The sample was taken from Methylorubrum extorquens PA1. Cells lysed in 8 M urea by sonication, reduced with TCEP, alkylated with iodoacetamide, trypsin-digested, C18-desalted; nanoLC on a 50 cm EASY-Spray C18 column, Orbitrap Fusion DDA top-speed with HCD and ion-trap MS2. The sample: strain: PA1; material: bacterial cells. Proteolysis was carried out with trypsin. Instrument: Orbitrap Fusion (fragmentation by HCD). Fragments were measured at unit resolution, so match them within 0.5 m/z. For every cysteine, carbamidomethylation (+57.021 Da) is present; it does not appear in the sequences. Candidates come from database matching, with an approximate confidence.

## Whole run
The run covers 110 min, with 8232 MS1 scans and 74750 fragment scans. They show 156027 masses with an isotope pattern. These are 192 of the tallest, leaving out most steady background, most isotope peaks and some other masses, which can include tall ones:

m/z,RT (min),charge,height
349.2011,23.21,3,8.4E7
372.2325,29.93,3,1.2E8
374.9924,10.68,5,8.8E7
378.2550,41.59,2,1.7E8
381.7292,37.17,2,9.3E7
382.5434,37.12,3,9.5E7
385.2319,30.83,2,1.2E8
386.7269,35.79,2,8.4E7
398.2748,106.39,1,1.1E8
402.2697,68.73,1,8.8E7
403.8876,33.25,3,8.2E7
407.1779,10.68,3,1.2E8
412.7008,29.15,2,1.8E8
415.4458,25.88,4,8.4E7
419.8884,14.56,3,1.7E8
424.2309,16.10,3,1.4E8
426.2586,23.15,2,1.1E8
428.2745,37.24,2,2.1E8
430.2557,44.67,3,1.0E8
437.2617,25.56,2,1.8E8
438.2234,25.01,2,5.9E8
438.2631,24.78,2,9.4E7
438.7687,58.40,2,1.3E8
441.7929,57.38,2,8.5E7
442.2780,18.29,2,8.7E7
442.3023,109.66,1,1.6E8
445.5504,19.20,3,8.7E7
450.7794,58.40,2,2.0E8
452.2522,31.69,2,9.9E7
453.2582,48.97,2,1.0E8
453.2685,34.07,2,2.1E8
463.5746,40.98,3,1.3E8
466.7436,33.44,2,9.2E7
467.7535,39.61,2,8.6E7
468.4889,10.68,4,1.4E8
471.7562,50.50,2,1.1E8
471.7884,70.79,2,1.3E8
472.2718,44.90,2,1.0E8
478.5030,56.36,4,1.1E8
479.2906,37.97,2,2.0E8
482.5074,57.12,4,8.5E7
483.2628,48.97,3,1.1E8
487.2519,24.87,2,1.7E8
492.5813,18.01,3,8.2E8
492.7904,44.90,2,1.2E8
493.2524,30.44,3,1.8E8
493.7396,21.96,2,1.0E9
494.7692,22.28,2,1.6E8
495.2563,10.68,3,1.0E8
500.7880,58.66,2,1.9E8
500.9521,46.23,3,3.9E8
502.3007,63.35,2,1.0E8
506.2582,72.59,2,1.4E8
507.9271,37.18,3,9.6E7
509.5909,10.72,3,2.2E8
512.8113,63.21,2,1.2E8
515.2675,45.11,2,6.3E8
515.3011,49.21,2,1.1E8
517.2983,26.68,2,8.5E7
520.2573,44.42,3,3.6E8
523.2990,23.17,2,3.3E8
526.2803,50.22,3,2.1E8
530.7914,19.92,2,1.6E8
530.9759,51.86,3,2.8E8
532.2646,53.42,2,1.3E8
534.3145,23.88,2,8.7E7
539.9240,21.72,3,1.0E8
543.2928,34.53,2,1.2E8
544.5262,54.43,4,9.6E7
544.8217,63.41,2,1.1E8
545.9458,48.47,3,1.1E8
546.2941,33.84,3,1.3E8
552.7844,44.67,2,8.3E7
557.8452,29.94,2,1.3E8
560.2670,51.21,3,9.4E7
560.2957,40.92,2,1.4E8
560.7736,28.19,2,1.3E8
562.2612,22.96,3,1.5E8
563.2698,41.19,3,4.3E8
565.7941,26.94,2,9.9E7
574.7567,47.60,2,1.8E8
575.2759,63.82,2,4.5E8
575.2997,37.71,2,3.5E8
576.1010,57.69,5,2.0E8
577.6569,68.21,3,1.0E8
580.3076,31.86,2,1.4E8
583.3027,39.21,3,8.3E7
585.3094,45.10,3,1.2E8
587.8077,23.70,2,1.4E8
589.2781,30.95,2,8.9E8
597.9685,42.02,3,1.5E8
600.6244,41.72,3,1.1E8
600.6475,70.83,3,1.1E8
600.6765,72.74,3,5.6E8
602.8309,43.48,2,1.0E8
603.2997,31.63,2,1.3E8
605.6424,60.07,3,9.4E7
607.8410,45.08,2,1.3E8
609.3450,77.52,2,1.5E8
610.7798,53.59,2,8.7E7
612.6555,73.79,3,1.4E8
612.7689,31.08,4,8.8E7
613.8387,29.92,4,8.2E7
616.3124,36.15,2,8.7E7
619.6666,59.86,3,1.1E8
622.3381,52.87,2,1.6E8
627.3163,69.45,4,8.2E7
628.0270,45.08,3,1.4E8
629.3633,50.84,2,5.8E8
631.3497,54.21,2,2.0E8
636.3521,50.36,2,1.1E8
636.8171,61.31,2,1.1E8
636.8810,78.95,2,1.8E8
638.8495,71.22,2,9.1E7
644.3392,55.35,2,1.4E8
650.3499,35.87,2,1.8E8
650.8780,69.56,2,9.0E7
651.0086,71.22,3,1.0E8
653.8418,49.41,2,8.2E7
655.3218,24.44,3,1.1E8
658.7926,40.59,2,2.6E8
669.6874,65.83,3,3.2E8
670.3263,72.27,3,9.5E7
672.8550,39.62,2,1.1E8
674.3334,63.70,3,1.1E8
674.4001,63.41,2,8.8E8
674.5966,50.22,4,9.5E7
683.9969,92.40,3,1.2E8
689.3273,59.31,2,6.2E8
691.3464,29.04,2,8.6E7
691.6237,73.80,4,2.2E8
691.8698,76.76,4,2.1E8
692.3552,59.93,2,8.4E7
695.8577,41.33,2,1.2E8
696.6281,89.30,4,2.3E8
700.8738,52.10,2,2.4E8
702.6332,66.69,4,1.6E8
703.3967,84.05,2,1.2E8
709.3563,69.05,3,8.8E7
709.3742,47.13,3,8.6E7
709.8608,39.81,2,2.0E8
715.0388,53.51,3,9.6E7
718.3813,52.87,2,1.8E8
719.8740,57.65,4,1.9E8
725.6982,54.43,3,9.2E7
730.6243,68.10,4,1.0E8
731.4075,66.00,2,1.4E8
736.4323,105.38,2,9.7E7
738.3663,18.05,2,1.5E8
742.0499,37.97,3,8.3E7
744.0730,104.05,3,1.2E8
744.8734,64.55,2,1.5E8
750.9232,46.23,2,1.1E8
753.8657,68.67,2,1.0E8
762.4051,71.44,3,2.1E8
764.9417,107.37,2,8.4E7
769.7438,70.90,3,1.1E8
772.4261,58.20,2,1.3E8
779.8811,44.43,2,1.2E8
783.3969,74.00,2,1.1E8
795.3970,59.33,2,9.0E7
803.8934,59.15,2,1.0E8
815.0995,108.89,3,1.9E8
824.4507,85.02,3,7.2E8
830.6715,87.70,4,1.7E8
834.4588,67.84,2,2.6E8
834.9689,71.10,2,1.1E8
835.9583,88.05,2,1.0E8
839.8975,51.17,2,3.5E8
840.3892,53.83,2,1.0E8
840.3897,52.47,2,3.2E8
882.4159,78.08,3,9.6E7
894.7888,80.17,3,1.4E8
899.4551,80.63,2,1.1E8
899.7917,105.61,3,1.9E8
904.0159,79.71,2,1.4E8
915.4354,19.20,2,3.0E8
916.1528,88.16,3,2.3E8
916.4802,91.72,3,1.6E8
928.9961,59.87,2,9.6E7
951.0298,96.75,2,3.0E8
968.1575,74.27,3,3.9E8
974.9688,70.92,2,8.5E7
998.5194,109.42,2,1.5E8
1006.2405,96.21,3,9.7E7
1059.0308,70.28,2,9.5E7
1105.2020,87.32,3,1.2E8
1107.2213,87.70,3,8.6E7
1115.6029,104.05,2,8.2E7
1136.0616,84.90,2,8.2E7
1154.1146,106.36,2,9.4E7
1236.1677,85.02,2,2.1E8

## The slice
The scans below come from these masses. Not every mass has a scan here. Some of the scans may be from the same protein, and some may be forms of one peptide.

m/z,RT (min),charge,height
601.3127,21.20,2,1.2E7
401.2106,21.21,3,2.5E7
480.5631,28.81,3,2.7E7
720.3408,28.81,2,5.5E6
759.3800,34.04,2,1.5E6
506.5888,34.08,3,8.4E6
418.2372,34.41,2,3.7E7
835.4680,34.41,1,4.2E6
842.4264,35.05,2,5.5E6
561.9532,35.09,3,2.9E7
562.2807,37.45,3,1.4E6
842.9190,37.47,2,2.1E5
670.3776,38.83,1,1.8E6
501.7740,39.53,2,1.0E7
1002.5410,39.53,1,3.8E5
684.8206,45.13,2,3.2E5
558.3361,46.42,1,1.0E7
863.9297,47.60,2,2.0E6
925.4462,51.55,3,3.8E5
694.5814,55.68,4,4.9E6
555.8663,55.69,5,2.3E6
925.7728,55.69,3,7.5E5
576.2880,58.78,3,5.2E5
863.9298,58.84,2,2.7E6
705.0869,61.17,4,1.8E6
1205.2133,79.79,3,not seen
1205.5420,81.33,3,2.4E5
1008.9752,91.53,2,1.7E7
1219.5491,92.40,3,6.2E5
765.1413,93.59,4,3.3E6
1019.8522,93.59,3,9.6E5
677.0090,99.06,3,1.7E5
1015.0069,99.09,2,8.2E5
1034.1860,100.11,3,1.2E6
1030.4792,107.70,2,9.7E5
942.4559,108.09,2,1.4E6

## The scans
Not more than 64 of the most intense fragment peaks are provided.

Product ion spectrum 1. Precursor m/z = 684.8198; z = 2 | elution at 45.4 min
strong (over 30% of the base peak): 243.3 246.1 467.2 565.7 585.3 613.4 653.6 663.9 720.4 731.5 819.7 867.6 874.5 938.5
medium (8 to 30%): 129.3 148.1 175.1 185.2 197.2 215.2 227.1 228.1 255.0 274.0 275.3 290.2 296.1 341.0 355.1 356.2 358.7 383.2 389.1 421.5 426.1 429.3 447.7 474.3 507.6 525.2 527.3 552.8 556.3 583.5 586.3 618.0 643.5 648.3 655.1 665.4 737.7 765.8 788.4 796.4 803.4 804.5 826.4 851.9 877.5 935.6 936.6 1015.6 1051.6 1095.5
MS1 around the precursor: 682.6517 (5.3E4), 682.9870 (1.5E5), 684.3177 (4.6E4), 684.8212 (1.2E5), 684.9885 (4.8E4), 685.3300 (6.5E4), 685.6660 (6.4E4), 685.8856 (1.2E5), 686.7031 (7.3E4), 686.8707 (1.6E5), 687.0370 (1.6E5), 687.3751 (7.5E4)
Explained peaks: y(2) = 246.1 | a(3) = 290.2 | a(5) = 474.3 | y(6) = 665.4 | y(7) = 796.4 | y(8) = 867.6 | y(9) = 938.5 | y(10) = 1051.6
Match: GEMLAAMQSM(ox)GVK
Probability correct: 85%
Could also be: none

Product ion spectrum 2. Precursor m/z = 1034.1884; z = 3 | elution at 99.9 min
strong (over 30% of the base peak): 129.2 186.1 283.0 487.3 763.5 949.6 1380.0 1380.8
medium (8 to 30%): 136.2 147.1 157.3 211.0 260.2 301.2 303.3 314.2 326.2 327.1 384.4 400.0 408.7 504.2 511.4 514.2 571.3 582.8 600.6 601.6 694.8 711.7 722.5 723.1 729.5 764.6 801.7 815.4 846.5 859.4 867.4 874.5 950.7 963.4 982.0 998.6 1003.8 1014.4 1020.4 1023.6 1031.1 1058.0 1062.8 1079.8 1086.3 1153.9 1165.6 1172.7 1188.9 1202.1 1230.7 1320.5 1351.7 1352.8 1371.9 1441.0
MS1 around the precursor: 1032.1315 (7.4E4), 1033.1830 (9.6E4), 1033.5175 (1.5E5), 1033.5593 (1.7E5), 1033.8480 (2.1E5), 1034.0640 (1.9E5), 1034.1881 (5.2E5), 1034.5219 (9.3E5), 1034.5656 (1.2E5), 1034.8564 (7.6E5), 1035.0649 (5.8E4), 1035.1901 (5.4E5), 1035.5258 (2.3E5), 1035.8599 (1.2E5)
Explained peaks: no assignments
Match: no reliable match

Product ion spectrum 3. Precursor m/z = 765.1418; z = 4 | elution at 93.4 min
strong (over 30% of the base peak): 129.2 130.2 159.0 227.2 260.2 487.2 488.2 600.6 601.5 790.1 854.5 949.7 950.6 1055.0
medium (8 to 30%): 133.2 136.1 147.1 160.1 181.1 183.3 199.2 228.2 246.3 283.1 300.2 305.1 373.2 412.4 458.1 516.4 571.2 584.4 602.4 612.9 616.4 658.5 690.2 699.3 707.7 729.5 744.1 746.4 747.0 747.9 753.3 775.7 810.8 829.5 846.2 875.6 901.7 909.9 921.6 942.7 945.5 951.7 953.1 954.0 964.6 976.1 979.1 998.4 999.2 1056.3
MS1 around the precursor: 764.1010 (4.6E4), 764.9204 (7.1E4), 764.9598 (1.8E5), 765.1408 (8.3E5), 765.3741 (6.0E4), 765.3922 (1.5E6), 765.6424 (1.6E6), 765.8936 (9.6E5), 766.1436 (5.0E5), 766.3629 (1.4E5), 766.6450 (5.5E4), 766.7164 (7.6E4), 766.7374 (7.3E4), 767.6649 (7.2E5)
Explained peaks: y(1)-H2O = 129.2 | immonium Y = 136.1 | y(1) = 147.1 | immonium W = 159.0 | y(2) = 260.2 | b(3)-H2O = 283.1 | y(3) = 373.2 | y(4)-H2O = 412.4 | y(5) = 487.2 | y(6) = 600.6 | y(6)+i = 601.5 | b(17)^3 = 612.9 | b(6) = 658.5 | b(13)^2 = 690.2 | b(7) = 729.5 | b(14)^2 or y(7)-NH3 = 746.4 | b(15)^2 = 790.1 | y(8) = 949.7 | y(8)+i = 950.6 | b(19)^2 = 1055.0
Match: DGKPLFAGDKYADLSQECLWYIGGIIK
Probability correct: 99%
Could also be: none

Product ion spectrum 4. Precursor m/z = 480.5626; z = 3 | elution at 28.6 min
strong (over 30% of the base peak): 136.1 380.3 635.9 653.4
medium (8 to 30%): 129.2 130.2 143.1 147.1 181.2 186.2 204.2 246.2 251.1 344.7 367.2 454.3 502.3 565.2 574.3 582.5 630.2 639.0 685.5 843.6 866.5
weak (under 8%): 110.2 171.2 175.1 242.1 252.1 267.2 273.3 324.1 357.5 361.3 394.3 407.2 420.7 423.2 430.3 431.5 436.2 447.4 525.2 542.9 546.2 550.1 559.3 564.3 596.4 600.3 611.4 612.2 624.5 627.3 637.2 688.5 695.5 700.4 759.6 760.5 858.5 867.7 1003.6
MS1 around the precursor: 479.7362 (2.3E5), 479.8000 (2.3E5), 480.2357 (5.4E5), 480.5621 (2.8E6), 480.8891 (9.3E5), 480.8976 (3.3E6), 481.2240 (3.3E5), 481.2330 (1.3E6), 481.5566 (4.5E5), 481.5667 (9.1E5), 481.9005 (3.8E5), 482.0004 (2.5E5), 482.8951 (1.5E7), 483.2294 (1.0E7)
Explained peaks: immonium H = 110.2 | y(1)-H2O = 129.2 | immonium Y = 136.1 | y(1) = 147.1 | y(2)-H2O = 186.2 | y(2) = 204.2 | b(2) = 324.1 | b(5)^2 = 344.7 | y(3) = 367.2 | b(6)^2 = 394.3 | y(4) = 454.3 | y(9)^2 = 502.3 | y(5)-H2O = 564.3 | b(4) = 574.3 | y(5) = 582.5 | y(11)^2 = 639.0 | y(6) = 653.4 | b(5) = 688.5 | b(7) = 858.5 | y(8) = 866.5 | y(8)+i = 867.7 | y(9) = 1003.6
Match: YCIHNVAQSYGK
Probability correct: 99%
Could also be: none

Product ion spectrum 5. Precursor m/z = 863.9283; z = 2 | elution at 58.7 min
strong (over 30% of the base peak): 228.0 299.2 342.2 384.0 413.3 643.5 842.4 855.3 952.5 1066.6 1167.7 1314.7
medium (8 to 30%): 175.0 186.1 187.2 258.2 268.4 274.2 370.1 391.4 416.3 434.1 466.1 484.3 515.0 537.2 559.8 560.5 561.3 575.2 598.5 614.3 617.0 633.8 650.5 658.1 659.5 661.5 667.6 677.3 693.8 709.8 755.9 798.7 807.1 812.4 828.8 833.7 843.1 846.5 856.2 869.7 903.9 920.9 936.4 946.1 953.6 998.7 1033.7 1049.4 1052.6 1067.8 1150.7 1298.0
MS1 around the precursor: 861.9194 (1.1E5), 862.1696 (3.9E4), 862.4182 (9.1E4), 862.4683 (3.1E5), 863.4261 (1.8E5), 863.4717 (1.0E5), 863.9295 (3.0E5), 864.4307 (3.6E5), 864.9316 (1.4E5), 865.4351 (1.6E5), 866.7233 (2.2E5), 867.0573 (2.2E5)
Explained peaks: y(1) = 175.0 | b(2) = 228.0 | b(3) = 342.2 | b(4) = 413.3 | y(3) = 466.1 | b(5) = 560.5 | b(6)-H2O = 643.5 | y(11)^2 = 658.1 | b(6) = 661.5 | y(5) = 667.6 | y(14)^2 = 807.1 | y(8) = 952.5 | y(8)+i = 953.6 | y(9) = 1066.6 | y(9)+i = 1067.8 | y(10) = 1167.7 | y(11) = 1314.7
Match: (carb)-ALNAFTNPSTNSYKR
Probability correct: 90%
Could also be: none

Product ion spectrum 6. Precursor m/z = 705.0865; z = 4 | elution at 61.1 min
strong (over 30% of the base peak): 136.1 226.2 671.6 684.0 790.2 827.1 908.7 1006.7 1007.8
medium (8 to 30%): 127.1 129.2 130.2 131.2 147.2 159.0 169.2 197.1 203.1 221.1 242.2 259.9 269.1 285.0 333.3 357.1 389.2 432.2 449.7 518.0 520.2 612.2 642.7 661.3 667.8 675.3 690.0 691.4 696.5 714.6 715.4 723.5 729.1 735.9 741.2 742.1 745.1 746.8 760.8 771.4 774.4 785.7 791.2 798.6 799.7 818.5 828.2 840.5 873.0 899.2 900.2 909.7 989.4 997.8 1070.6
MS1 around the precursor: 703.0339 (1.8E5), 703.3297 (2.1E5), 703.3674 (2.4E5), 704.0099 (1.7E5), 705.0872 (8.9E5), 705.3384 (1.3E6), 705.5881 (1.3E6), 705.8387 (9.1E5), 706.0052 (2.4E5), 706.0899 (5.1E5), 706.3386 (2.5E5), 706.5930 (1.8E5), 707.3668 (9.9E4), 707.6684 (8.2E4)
Explained peaks: y(1)-H2O = 129.2 | a(2) = 131.2 | immonium Y = 136.1 | y(1) = 147.2 | b(3)-H2O = 242.2 | y(2) = 333.3 | b(4)-H2O = 389.2 | y(8)^2 = 518.0 | b(5)-H2O = 520.2 | y(5) = 661.3 | y(18)^3 = 671.6 | y(12)^2 = 684.0 | y(13)^2 = 741.2 | y(15)^2 or b(16)^2 = 827.1 | y(16)^2 = 908.7 | y(18)^2 = 1006.7
Match: SATFMPK(carb)PVYGDNGSGMHVHQSIWK
Probability correct: 80%
Could also be: none

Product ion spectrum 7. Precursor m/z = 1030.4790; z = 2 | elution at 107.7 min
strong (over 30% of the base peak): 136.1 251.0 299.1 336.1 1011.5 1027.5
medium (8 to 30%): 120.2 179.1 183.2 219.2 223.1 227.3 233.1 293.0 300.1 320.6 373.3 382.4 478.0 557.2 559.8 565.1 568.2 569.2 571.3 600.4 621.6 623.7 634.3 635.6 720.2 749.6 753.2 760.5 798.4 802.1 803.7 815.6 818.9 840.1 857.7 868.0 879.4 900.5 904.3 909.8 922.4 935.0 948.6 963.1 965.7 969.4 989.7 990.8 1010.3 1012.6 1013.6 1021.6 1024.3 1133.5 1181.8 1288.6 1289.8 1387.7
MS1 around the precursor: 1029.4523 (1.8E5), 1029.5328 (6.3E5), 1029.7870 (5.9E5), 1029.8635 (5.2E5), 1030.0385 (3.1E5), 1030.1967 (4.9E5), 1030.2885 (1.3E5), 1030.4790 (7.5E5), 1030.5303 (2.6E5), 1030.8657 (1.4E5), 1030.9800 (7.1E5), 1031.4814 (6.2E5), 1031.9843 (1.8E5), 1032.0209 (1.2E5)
Explained peaks: no assignments
Match: unassigned

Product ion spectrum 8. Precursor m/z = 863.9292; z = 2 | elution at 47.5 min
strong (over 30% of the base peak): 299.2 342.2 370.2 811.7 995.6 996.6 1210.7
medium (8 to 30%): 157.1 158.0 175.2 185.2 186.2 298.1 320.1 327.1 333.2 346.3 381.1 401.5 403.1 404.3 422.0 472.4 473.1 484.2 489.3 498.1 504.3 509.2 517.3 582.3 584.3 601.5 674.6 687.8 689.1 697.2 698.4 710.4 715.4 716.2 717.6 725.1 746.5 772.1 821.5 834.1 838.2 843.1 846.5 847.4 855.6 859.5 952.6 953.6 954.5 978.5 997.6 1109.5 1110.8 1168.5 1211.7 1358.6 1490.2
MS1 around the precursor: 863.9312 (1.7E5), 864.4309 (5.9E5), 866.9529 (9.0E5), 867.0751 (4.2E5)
Explained peaks: a(2) or y(1)-H2O = 157.1 | y(1) = 175.2 | b(2) = 185.2 | b(3) = 299.2 | y(2) = 346.3 | b(4) = 370.2 | a(5) = 489.3 | y(3) = 509.2 | b(5) = 517.3 | y(5) = 710.4 | b(7)-NH3 = 715.4 | y(13)^2 = 772.1 | y(6) = 811.7 | y(8)-NH3 = 978.5 | y(8) = 995.6 | y(9) = 1109.5 | y(10) = 1210.7 | y(10)+i = 1211.7
Match: ALNAFTNPSTNSYK(carb)R
Probability correct: 90%
Could also be: none

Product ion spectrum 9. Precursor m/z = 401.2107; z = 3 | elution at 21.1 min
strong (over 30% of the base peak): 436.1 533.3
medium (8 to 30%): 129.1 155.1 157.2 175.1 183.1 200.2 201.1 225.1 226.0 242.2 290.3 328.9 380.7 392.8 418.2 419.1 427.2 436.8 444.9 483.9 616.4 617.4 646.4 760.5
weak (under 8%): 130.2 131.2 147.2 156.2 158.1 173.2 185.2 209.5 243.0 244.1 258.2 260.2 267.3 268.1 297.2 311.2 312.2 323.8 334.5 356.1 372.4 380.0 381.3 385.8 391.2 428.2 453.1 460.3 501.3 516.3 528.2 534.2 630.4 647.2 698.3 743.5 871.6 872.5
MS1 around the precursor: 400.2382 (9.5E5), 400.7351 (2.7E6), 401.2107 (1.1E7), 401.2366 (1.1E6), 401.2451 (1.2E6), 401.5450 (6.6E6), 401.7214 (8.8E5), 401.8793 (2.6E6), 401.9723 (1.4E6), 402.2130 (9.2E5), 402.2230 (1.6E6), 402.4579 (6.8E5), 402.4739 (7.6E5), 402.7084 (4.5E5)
Explained peaks: y(1)-H2O = 157.2 | a(2) = 173.2 | y(1) = 175.1 | b(2)-H2O = 183.1 | b(2) = 201.1 | y(2) = 290.3 | y(5)^2 = 323.8 | y(6)^2 = 380.7 | b(7)^2 = 392.8 | y(3) = 418.2 | y(3)+i = 419.1 | y(7)-H2O^2 = 436.1 | y(7)^2 = 444.9 | y(8)^2 = 501.3 | y(4)-NH3 = 516.3 | y(4) = 533.3 | y(4)+i = 534.2 | y(5) = 646.4 | y(5)+i = 647.2 | y(6) = 760.5
Match: EALQNLDKDR
Probability correct: 99%
Could also be: none

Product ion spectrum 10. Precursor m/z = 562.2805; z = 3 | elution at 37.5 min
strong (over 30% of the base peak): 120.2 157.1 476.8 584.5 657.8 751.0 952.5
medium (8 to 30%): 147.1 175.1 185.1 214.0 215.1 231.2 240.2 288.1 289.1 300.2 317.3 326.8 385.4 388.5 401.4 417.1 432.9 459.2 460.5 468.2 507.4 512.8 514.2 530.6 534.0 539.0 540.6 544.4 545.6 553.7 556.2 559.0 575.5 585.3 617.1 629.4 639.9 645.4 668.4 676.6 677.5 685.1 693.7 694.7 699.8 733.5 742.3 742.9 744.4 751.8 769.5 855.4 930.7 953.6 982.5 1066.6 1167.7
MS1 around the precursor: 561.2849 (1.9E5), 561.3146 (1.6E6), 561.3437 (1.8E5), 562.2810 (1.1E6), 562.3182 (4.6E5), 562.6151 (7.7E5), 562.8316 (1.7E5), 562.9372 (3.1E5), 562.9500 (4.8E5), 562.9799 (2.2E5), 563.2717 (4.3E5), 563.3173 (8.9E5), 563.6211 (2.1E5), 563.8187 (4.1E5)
Against scan 5, the neutral mass is about 42.02 Da lighter. Shared peaks include that scan's y(1), y(8), y(9), y(10) and y(11)^2. Shifted by that mass: that scan's b(3) to 300.2.
Explained peaks: immonium F = 120.2 | a(2) or y(1)-H2O = 157.1 | y(1) = 175.1 | b(2) = 185.1 | b(3) = 300.2 | b(9)^2 = 459.2 | y(8)^2 = 476.8 | y(9)^2 = 534.0 | y(10)^2 = 584.5 | y(11)^2 = 657.8 | y(12)^2 = 693.7 | b(7) = 733.5 | y(13)^2 = 751.0 | y(7) = 855.4 | y(8) = 952.5 | y(8)+i = 953.6 | y(9) = 1066.6 | y(10) = 1167.7
Match: ALN(deam)AFTNPSTNSYKR
Probability correct: 99%
Could also be: none

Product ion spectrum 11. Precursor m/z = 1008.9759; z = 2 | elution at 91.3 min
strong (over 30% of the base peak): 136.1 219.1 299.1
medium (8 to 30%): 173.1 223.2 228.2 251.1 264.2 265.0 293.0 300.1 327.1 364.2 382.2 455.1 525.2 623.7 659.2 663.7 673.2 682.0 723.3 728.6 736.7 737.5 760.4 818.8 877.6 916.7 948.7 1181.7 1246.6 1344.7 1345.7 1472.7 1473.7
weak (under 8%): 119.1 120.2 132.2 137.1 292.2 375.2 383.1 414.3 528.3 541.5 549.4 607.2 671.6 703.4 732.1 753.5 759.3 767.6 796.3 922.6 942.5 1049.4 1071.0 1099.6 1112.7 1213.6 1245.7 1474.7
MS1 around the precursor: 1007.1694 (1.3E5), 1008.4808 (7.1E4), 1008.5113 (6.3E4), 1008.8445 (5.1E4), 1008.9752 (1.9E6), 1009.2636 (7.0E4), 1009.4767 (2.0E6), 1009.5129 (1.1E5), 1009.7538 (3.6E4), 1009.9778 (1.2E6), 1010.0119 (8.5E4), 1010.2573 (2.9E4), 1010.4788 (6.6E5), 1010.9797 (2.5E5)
Explained peaks: immonium F = 120.2 | y(1) = 132.2 | y(2) = 219.1 | b(2) = 293.0 | y(3)-H2O = 364.2 | y(3) = 382.2 | b(4) = 525.2 | y(5) = 673.2 | b(6) = 759.3 | b(10) = 1245.7 | b(11) = 1344.7 | b(11)+i = 1345.7 | b(12) = 1472.7
Match: YEMTPHPIEFVQYYSL
Probability correct: 99%
Could also be: none

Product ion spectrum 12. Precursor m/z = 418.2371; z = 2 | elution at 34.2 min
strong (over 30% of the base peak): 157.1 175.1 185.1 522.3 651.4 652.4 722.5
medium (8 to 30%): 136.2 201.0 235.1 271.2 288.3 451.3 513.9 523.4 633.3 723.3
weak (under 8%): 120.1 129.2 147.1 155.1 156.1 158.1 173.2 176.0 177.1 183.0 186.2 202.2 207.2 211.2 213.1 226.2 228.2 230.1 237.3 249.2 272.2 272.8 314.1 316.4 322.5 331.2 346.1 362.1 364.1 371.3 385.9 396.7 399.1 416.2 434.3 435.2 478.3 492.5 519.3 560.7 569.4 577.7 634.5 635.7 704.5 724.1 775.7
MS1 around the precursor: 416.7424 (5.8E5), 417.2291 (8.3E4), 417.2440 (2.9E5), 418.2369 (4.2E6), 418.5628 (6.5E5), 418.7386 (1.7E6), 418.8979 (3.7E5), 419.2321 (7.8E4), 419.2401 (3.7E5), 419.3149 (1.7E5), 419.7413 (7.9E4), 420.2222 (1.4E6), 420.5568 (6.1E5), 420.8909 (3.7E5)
Explained peaks: immonium Y = 136.2 | a(2) or y(1)-H2O = 157.1 | y(1) = 175.1 | b(2) = 185.1 | y(2)-NH3 = 271.2 | y(2) = 288.3 | b(3) = 314.1 | y(3)-NH3 = 434.3 | y(3) = 451.3 | y(4) = 522.3 | y(4)+i = 523.4 | y(5)-H2O or a(6) = 633.3 | y(5) = 651.4 | y(5)+i = 652.4 | y(6) = 722.5 | y(6)+i = 723.3
Match: LAEAYLR
Probability correct: 99%
Could also be: none

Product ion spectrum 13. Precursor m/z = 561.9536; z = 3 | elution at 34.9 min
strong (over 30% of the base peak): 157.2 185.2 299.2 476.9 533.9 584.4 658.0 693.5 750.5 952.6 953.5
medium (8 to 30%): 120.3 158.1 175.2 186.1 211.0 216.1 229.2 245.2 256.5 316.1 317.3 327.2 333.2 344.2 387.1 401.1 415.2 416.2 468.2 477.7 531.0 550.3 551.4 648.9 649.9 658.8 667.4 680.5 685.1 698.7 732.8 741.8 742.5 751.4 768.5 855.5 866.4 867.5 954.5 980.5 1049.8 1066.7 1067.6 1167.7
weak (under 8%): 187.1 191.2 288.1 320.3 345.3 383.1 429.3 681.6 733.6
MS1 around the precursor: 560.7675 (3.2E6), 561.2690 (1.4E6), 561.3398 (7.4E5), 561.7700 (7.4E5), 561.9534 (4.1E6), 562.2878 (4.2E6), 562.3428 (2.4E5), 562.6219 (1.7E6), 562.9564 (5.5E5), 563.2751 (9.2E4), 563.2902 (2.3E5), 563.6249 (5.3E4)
Against scan 10, this peptide measures about 0.98 Da lighter. The peaks in common include that scan's y(8), y(8)^2, y(9), y(9)^2, y(10), y(10)^2, y(11)^2 and y(12)^2.
Explained peaks: immonium F = 120.3 | a(2) or y(1)-H2O = 157.2 | y(1) = 175.2 | b(2) = 185.2 | b(3) = 299.2 | b(8)^2 = 415.2 | y(8)^2 = 476.9 | y(9)^2 = 533.9 | y(10)^2 = 584.4 | y(11)-H2O^2 = 648.9 | y(11)^2 = 658.0 | y(5) = 667.4 | y(12)^2 = 693.5 | y(13)^2 = 750.5 | y(6) = 768.5 | y(7) = 855.5 | y(8) = 952.6 | y(8)+i = 953.5 | y(9) = 1066.7 | y(9)+i = 1067.6 | y(10) = 1167.7
Match: ALNAFTNPSTNSYKR
Probability correct: 99%
Could also be: none

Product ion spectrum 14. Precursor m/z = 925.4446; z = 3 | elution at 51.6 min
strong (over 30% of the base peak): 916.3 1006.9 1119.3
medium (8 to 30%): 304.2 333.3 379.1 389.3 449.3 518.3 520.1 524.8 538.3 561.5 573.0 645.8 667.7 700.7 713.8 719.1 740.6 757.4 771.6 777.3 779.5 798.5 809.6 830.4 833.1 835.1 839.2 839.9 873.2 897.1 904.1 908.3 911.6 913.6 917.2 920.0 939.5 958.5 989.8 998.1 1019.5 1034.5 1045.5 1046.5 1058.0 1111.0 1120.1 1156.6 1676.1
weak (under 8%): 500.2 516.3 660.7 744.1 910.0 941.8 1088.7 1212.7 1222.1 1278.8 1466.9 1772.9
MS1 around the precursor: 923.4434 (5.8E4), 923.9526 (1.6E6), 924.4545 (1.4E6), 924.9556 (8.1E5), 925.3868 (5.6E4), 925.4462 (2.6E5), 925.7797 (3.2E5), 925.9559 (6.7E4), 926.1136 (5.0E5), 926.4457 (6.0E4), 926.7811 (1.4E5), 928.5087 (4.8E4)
Explained peaks: y(2) = 333.3 | b(4)-H2O = 389.3 | y(7)^2 = 449.3 | y(4)-NH3 = 516.3 | b(5)-H2O = 520.1 | b(5) = 538.3 | b(15)^2 or b(22)^3 = 777.3 | y(6) or y(14)^2 = 798.5 | y(22)^3 = 839.2 | y(23)^3 = 873.2 | y(16)^2 = 908.3 | b(18)^2 = 939.5 | y(18)^2 = 1006.9 | y(8) = 1034.5 | y(20)^2 = 1119.3 | b(23)-H2O^2 = 1212.7
Match: SATFMPKPVYGDNGSGMHVHQSIWK
Probability correct: 90%
Could also be: none

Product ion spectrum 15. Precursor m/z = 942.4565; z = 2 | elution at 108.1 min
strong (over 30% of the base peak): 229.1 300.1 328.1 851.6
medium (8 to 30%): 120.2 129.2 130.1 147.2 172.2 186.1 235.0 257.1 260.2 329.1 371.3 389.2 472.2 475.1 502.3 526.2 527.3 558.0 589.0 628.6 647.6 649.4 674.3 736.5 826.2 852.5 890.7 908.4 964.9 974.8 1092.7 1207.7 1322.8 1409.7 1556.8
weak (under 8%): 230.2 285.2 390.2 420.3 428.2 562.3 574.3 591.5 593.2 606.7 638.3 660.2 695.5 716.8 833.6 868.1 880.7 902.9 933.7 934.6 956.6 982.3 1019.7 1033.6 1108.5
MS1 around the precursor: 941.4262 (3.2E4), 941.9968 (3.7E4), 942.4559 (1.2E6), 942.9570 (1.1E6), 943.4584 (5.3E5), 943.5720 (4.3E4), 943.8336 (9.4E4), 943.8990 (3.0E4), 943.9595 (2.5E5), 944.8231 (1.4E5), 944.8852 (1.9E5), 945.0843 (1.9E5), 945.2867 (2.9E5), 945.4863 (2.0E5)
Explained peaks: immonium F = 120.2 | y(1)-H2O = 129.2 | y(1) = 147.2 | b(2) = 172.2 | b(3) = 229.1 | y(2) = 260.2 | a(4) = 300.1 | b(4) = 328.1 | y(3)-H2O = 371.3 | y(3) = 389.2 | y(3)+i = 390.2 | b(5) = 475.1 | y(4) = 502.3 | b(6) = 562.3 | y(5) = 649.4 | y(6) = 736.5 | y(7)-H2O = 833.6 | y(7) = 851.6 | y(7)+i = 852.5 | b(10) = 1033.6 | y(9) = 1092.7 | y(10) = 1207.7 | y(11) = 1322.8 | y(12) = 1409.7 | y(13) = 1556.8
Match: (carb)-AGGVFSDDQIDSFIELK
Probability correct: 90%
Could also be: none

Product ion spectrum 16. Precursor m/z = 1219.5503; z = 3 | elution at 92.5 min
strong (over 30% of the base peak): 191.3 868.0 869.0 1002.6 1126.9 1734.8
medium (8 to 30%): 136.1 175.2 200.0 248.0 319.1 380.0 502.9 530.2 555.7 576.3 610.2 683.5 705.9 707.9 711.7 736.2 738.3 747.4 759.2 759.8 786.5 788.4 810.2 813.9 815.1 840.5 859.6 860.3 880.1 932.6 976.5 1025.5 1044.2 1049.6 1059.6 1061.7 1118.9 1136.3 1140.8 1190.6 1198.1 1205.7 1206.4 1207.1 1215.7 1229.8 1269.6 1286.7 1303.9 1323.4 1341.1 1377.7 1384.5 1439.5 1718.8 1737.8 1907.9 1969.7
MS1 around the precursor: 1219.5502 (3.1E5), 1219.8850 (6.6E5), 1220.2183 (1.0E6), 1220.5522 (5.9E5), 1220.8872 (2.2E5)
Explained peaks: immonium Y = 136.1 | y(1) = 175.2 | b(1) = 191.3 | b(3) = 319.1 | y(11)^2 = 610.2 | y(12)^2 = 683.5 | y(16)^2 = 868.0 | b(8) = 932.6 | y(9) = 1002.6 | y(21)^2 = 1140.8 | b(12) = 1377.7 | y(16) = 1734.8
Match: (carb)-FGADPYHTGFQLDSTELPTNGFTDYEGGNLGHR
Probability correct: 40%
Could also be: none

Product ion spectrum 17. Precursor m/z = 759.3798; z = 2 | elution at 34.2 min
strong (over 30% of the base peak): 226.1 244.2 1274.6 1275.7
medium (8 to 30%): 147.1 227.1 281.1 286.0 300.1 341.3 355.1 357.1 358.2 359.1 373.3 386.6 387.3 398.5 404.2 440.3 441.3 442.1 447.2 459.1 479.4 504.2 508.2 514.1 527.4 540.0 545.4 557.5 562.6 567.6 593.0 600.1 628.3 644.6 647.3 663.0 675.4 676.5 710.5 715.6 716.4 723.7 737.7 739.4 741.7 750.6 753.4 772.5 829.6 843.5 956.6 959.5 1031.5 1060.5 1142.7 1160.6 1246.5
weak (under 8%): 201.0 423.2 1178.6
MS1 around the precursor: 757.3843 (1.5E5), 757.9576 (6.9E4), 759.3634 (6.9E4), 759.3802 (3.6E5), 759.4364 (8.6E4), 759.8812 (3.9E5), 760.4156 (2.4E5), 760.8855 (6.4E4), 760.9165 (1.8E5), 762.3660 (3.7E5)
Explained peaks: y(1) = 147.1 | y(2)-H2O = 226.1 | y(2) = 244.2 | y(3)-NH3 = 341.3 | y(3) = 358.2 | y(4)-H2O = 441.3 | b(6) = 675.4 | b(6)+i = 676.5 | precursor-H2O^2 = 750.6 | b(7) = 772.5 | y(7) = 843.5 | y(8) = 956.6 | a(9) = 1031.5 | b(10) = 1160.6 | b(11) = 1274.6 | b(11)+i = 1275.7
Match: SASCRIPWTTNPK
Probability correct: 99%
Could also be: none

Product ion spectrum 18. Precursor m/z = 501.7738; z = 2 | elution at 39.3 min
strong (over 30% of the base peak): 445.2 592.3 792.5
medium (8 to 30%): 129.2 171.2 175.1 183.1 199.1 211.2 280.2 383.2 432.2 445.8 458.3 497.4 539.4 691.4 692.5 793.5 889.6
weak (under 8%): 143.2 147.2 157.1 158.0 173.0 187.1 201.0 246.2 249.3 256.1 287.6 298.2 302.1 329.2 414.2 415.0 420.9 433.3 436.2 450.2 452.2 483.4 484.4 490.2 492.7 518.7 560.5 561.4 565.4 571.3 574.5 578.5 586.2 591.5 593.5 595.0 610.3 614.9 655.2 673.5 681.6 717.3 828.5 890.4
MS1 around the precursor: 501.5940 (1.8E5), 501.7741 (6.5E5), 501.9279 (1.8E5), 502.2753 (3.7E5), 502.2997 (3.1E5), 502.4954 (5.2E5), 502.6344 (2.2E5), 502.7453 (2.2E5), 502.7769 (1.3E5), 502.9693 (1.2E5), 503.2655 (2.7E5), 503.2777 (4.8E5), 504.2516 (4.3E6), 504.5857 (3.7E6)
Explained peaks: y(1)-H2O = 157.1 | y(1) = 175.1 | a(2) = 183.1 | b(2) = 211.2 | y(4)-H2O = 414.2 | y(4) = 432.2 | y(4)+i = 433.3 | y(8)^2 = 445.2 | b(5) = 571.3 | y(5) = 592.3 | y(5)+i = 593.5 | b(6)-H2O = 610.3 | y(6)-H2O = 673.5 | y(6) = 691.4 | y(6)+i = 692.5 | y(7) = 792.5 | y(7)+i = 793.5 | b(8) = 828.5 | y(8) = 889.6 | y(8)+i = 890.4
Match: IPTVCGSLR
Probability correct: 99%
Could also be: none

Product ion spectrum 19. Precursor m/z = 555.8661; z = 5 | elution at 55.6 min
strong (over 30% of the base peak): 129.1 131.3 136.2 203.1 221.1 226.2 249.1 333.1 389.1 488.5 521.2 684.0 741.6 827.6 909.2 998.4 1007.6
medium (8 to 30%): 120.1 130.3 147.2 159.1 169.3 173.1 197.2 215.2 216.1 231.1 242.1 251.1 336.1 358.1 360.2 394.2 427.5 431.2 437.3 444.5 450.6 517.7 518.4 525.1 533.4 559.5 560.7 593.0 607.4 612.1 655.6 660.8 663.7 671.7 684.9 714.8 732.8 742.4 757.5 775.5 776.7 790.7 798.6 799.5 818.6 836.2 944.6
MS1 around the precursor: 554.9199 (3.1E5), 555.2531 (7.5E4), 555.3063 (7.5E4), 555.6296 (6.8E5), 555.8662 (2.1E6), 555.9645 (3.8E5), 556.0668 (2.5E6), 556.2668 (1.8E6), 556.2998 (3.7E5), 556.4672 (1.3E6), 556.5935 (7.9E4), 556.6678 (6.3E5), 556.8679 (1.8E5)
Explained peaks: immonium F = 120.1 | y(1)-H2O = 129.1 | a(2) = 131.3 | immonium Y = 136.2 | y(1) = 147.2 | b(3)-H2O = 242.1 | y(2) = 333.1 | y(4) = 533.4 | y(10)^2 = 612.1 | y(11)^2 = 655.6 | y(12)^2 = 684.0 | y(13)^2 = 741.6 | y(6) = 798.6 | y(15)^2 = 827.6 | y(16)^2 = 909.2
Match: SATFMPKPVYGDN(deam)GSGMHVHQSIWK
Probability correct: 85%
Could also be: SATFMPKPVYGDNGSGMHVHQ(deam)SIWK - 5%
The site of the modification is ambiguous.

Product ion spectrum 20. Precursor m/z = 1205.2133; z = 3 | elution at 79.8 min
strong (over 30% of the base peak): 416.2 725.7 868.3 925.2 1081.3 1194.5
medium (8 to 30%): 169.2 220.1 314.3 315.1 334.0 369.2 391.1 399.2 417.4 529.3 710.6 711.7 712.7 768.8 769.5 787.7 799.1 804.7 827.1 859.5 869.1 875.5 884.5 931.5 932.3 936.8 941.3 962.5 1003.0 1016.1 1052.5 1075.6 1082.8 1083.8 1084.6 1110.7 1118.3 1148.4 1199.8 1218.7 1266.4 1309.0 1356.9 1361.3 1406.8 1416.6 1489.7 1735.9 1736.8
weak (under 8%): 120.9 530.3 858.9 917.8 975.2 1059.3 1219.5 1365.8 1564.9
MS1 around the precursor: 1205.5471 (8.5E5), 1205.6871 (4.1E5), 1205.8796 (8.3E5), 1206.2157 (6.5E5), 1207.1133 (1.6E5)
Explained peaks: y(3) = 369.2 | b(4) = 391.1 | y(7) = 710.6 | y(13)^2 = 711.7 | b(13)^2 = 725.7 | b(14)^2 or y(14)^2 = 768.8 | y(16)-H2O^2 = 858.9 | y(16)^2 = 868.3 | b(17)-H2O^2 = 931.5 | b(10)-H2O or y(29)^3 = 1075.6 | y(11) = 1218.7 | y(11)+i = 1219.5 | y(12) = 1365.8
Match: FGADPYHTGFQLDSTELPTNGFTDYEGGNLGHR
Probability correct: 90%
Could also be: none

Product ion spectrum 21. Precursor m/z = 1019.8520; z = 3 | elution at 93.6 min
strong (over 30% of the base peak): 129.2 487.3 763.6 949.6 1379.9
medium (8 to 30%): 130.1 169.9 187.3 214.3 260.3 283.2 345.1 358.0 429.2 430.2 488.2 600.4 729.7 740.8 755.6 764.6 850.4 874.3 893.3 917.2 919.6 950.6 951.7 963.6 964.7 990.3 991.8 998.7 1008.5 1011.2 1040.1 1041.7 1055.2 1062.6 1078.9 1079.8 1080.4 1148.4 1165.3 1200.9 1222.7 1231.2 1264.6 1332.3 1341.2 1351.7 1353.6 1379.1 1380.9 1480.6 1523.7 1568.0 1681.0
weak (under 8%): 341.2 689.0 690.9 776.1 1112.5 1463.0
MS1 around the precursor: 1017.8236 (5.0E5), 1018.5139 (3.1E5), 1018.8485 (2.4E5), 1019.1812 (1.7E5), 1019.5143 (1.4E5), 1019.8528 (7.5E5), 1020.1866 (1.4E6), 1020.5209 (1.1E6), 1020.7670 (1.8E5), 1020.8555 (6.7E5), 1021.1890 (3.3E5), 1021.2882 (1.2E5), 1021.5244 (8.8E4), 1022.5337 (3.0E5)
Same neutral mass as scan 3, in a different charge state and at about the same time. The peaks in common include scan 3's b(19)^2, y(2), y(5), y(6) and y(8).
Explained peaks: y(1)-H2O = 129.2 | y(3)^2 = 187.3 | y(2) = 260.3 | b(3)-H2O = 283.2 | y(5) = 487.3 | y(5)+i = 488.2 | y(6) = 600.4 | y(7) = 763.6 | y(7)+i = 764.6 | y(8) = 949.6 | y(8)+i = 950.6 | b(18)^2 = 998.7 | b(19)^2 = 1055.2 | y(9) = 1062.6 | y(18)^2 = 1078.9 | b(20)^2 = 1148.4 | y(20)^2 = 1165.3 | y(21)^2 = 1200.9 | y(10) = 1222.7 | y(11) = 1351.7 | y(24)^2 = 1379.1
Match: DGKPLFAGDKYADLSQECLWYIGGIIK
Probability correct: 99%
Could also be: none

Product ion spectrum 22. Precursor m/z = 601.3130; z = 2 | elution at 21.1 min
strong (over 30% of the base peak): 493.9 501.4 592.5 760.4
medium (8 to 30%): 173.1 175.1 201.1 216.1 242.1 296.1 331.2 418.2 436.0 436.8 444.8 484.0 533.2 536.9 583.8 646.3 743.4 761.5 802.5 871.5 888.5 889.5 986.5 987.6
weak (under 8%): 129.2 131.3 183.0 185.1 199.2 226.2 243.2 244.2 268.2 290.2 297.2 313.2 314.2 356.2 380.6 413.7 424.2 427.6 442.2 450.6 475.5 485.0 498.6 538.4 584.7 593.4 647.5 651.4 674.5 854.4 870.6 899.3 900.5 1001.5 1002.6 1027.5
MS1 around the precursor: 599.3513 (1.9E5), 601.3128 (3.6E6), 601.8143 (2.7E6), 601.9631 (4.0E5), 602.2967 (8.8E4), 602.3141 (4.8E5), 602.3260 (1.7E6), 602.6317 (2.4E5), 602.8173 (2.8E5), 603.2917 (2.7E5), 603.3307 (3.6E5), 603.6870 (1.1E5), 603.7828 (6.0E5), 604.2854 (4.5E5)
The same neutral mass as scan 9, at another charge and at about the same time. Recurring here: that scan's y(1), y(2), y(3), y(4), y(5), y(6), y(7)^2 and y(8)^2.
Explained peaks: a(2) = 173.1 | y(1) = 175.1 | b(2)-H2O = 183.0 | b(2) = 201.1 | y(2) = 290.2 | b(3)-H2O = 296.1 | b(3) = 314.2 | y(3) = 418.2 | b(4)-H2O = 424.2 | b(4) = 442.2 | y(7)^2 = 444.8 | y(8)^2 = 501.4 | y(4) = 533.2 | y(9)^2 = 536.9 | b(5)-H2O = 538.4 | precursor-H2O^2 = 592.5 | y(5) = 646.3 | y(5)+i = 647.5 | b(6)-H2O = 651.4 | y(6)-NH3 = 743.4 | y(6) = 760.4 | y(6)+i = 761.5 | y(7)-NH3 = 871.5 | y(7) = 888.5 | y(7)+i = 889.5 | y(8) = 1001.5 | y(8)+i = 1002.6 | b(9) = 1027.5
Match: EALQNLDKDR
Probability correct: 99%
Could also be: none

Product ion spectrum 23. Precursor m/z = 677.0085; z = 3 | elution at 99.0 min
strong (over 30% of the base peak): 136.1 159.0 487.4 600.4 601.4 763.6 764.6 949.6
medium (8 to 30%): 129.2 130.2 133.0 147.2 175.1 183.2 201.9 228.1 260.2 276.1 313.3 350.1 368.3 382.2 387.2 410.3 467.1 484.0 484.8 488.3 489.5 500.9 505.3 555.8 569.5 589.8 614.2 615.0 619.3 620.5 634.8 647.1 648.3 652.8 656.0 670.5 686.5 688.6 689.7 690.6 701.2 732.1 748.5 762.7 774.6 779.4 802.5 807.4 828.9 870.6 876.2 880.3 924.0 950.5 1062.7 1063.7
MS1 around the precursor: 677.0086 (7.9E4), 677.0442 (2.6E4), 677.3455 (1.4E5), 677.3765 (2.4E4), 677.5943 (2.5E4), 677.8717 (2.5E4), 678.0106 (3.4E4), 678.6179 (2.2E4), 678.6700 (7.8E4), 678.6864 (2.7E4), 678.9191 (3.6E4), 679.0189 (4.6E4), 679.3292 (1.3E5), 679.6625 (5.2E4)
Relative to scan 21, this peptide measures about 1028.53 Da lighter. The peaks in common include scan 21's y(2), y(5), y(6), y(7), y(8) and y(9).
Explained peaks: y(1)-H2O = 129.2 | immonium Y = 136.1 | y(1) = 147.2 | immonium W = 159.0 | y(2) = 260.2 | b(3) = 350.1 | y(7)^2 = 382.2 | y(5) = 487.4 | y(6) = 600.4 | y(6)+i = 601.4 | y(7) = 763.6 | y(7)+i = 764.6 | a(7) = 779.4 | b(7) = 807.4 | b(14)^2 = 828.9 | y(8) = 949.6 | y(8)+i = 950.5 | y(9) = 1062.7
Match: YADLSQECLWYIGGIIK
Probability correct: 99%
Could also be: none

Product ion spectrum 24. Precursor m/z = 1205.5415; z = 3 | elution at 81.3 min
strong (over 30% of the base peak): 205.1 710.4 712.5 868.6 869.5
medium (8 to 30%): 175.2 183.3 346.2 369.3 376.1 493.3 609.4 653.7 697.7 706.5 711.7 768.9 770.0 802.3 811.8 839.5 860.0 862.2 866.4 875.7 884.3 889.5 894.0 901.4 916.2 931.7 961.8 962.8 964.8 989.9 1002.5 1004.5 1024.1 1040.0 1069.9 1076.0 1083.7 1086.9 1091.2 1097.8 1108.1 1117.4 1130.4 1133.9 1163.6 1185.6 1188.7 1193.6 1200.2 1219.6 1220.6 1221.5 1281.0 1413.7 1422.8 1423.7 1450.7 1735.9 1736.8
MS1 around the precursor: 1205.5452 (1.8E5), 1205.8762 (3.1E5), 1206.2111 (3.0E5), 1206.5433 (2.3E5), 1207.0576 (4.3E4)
Relative to scan 20, this peptide measures about 0.98 Da heavier. Recurring here: scan 20's y(3), y(7) and y(16)^2.
Explained peaks: y(1) = 175.2 | b(2) = 205.1 | y(3) = 369.3 | y(7) = 710.4 | b(14)^2 = 768.9 | y(8) = 839.5 | y(16)^2 = 868.6 | b(16)^2 = 884.3 | b(8) = 889.5 | y(17)-H2O^2 = 916.2 | y(18)^2 = 989.9 | y(9) = 1002.5 | y(20)^2 = 1083.7 | y(10) = 1117.4 | y(22)-H2O^2 = 1188.7 | a(11) = 1193.6 | b(11) = 1221.5 | y(13) = 1422.8 | y(13)+i = 1423.7 | y(16) = 1735.9 | y(16)+i = 1736.8
Match: FGADPYHTGFQLDSTELPTN(deam)GFTDYEGGNLGHR
Probability correct: 85%
Could also be: none

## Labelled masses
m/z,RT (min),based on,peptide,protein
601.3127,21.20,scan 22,EALQNLDKDR,glnA
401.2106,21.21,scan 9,EALQNLDKDR,glnA
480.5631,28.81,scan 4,YCIHNVAQSYGK,glnA
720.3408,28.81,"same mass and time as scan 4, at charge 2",YCIHNVAQSYGK,glnA
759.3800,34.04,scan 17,SASCRIPWTTNPK,glnA
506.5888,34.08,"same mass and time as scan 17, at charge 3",SASCRIPWTTNPK,glnA
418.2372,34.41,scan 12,LAEAYLR,glnA
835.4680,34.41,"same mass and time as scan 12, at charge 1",LAEAYLR,glnA
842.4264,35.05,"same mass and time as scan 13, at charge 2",ALNAFTNPSTNSYKR,glnA
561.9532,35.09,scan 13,ALNAFTNPSTNSYKR,glnA
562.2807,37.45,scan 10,ALN(deam)AFTNPSTNSYKR,glnA
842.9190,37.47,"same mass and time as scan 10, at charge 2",ALN(deam)AFTNPSTNSYKR,glnA
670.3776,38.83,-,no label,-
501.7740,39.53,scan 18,IPTVCGSLR,glnA
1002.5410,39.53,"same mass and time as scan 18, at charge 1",IPTVCGSLR,glnA
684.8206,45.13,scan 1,GEMLAAMQSM(ox)GVK,glnA
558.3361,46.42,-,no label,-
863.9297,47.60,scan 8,ALNAFTNPSTNSYK(carb)R,glnA
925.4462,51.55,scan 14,SATFMPKPVYGDNGSGMHVHQSIWK,glnA
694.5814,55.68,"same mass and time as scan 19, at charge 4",SATFMPKPVYGDN(deam)GSGMHVHQSIWK (site uncertain),glnA
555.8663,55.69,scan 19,SATFMPKPVYGDN(deam)GSGMHVHQSIWK (site uncertain),glnA
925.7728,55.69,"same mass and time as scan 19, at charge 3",SATFMPKPVYGDN(deam)GSGMHVHQSIWK (site uncertain),glnA
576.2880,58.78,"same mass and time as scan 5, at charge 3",(carb)-ALNAFTNPSTNSYKR,glnA
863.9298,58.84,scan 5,(carb)-ALNAFTNPSTNSYKR,glnA
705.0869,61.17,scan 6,SATFMPK(carb)PVYGDNGSGMHVHQSIWK (uncertain),"glnA, if the peptide is right"
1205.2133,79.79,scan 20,FGADPYHTGFQLDSTELPTNGFTDYEGGNLGHR,glnA
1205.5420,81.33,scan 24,FGADPYHTGFQLDSTELPTN(deam)GFTDYEGGNLGHR,glnA
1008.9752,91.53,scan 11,YEMTPHPIEFVQYYSL,glnA
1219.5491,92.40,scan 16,(carb)-FGADPYHTGFQLDSTELPTNGFTDYEGGNLGHR (only a guess),"glnA, if the peptide is right"
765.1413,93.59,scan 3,DGKPLFAGDKYADLSQECLWYIGGIIK,glnA
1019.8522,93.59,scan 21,DGKPLFAGDKYADLSQECLWYIGGIIK,glnA
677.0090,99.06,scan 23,YADLSQECLWYIGGIIK,glnA
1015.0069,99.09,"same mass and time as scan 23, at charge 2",YADLSQECLWYIGGIIK,glnA
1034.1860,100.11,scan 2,no label,-
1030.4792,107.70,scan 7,no label,-
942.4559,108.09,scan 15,(carb)-AGGVFSDDQIDSFIELK,glnA

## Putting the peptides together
- Scans 1, 3, 4, 5, 8, 9, 10, 11, 12, 13, 14, 15, 17, 18, 19, 20, 21, 22, 23 and 24: 13 peptides of Glutamine synthetase (glnA, A0A1S1P5A7, Methylorubrum extorquens). These scans cover residues 112-118, 142-174, 195-207, 241-304, 308-322, 341-353, 408-426, 431-447 and 454-469 of its 469 residues. Scans 6 and 16 may belong here too.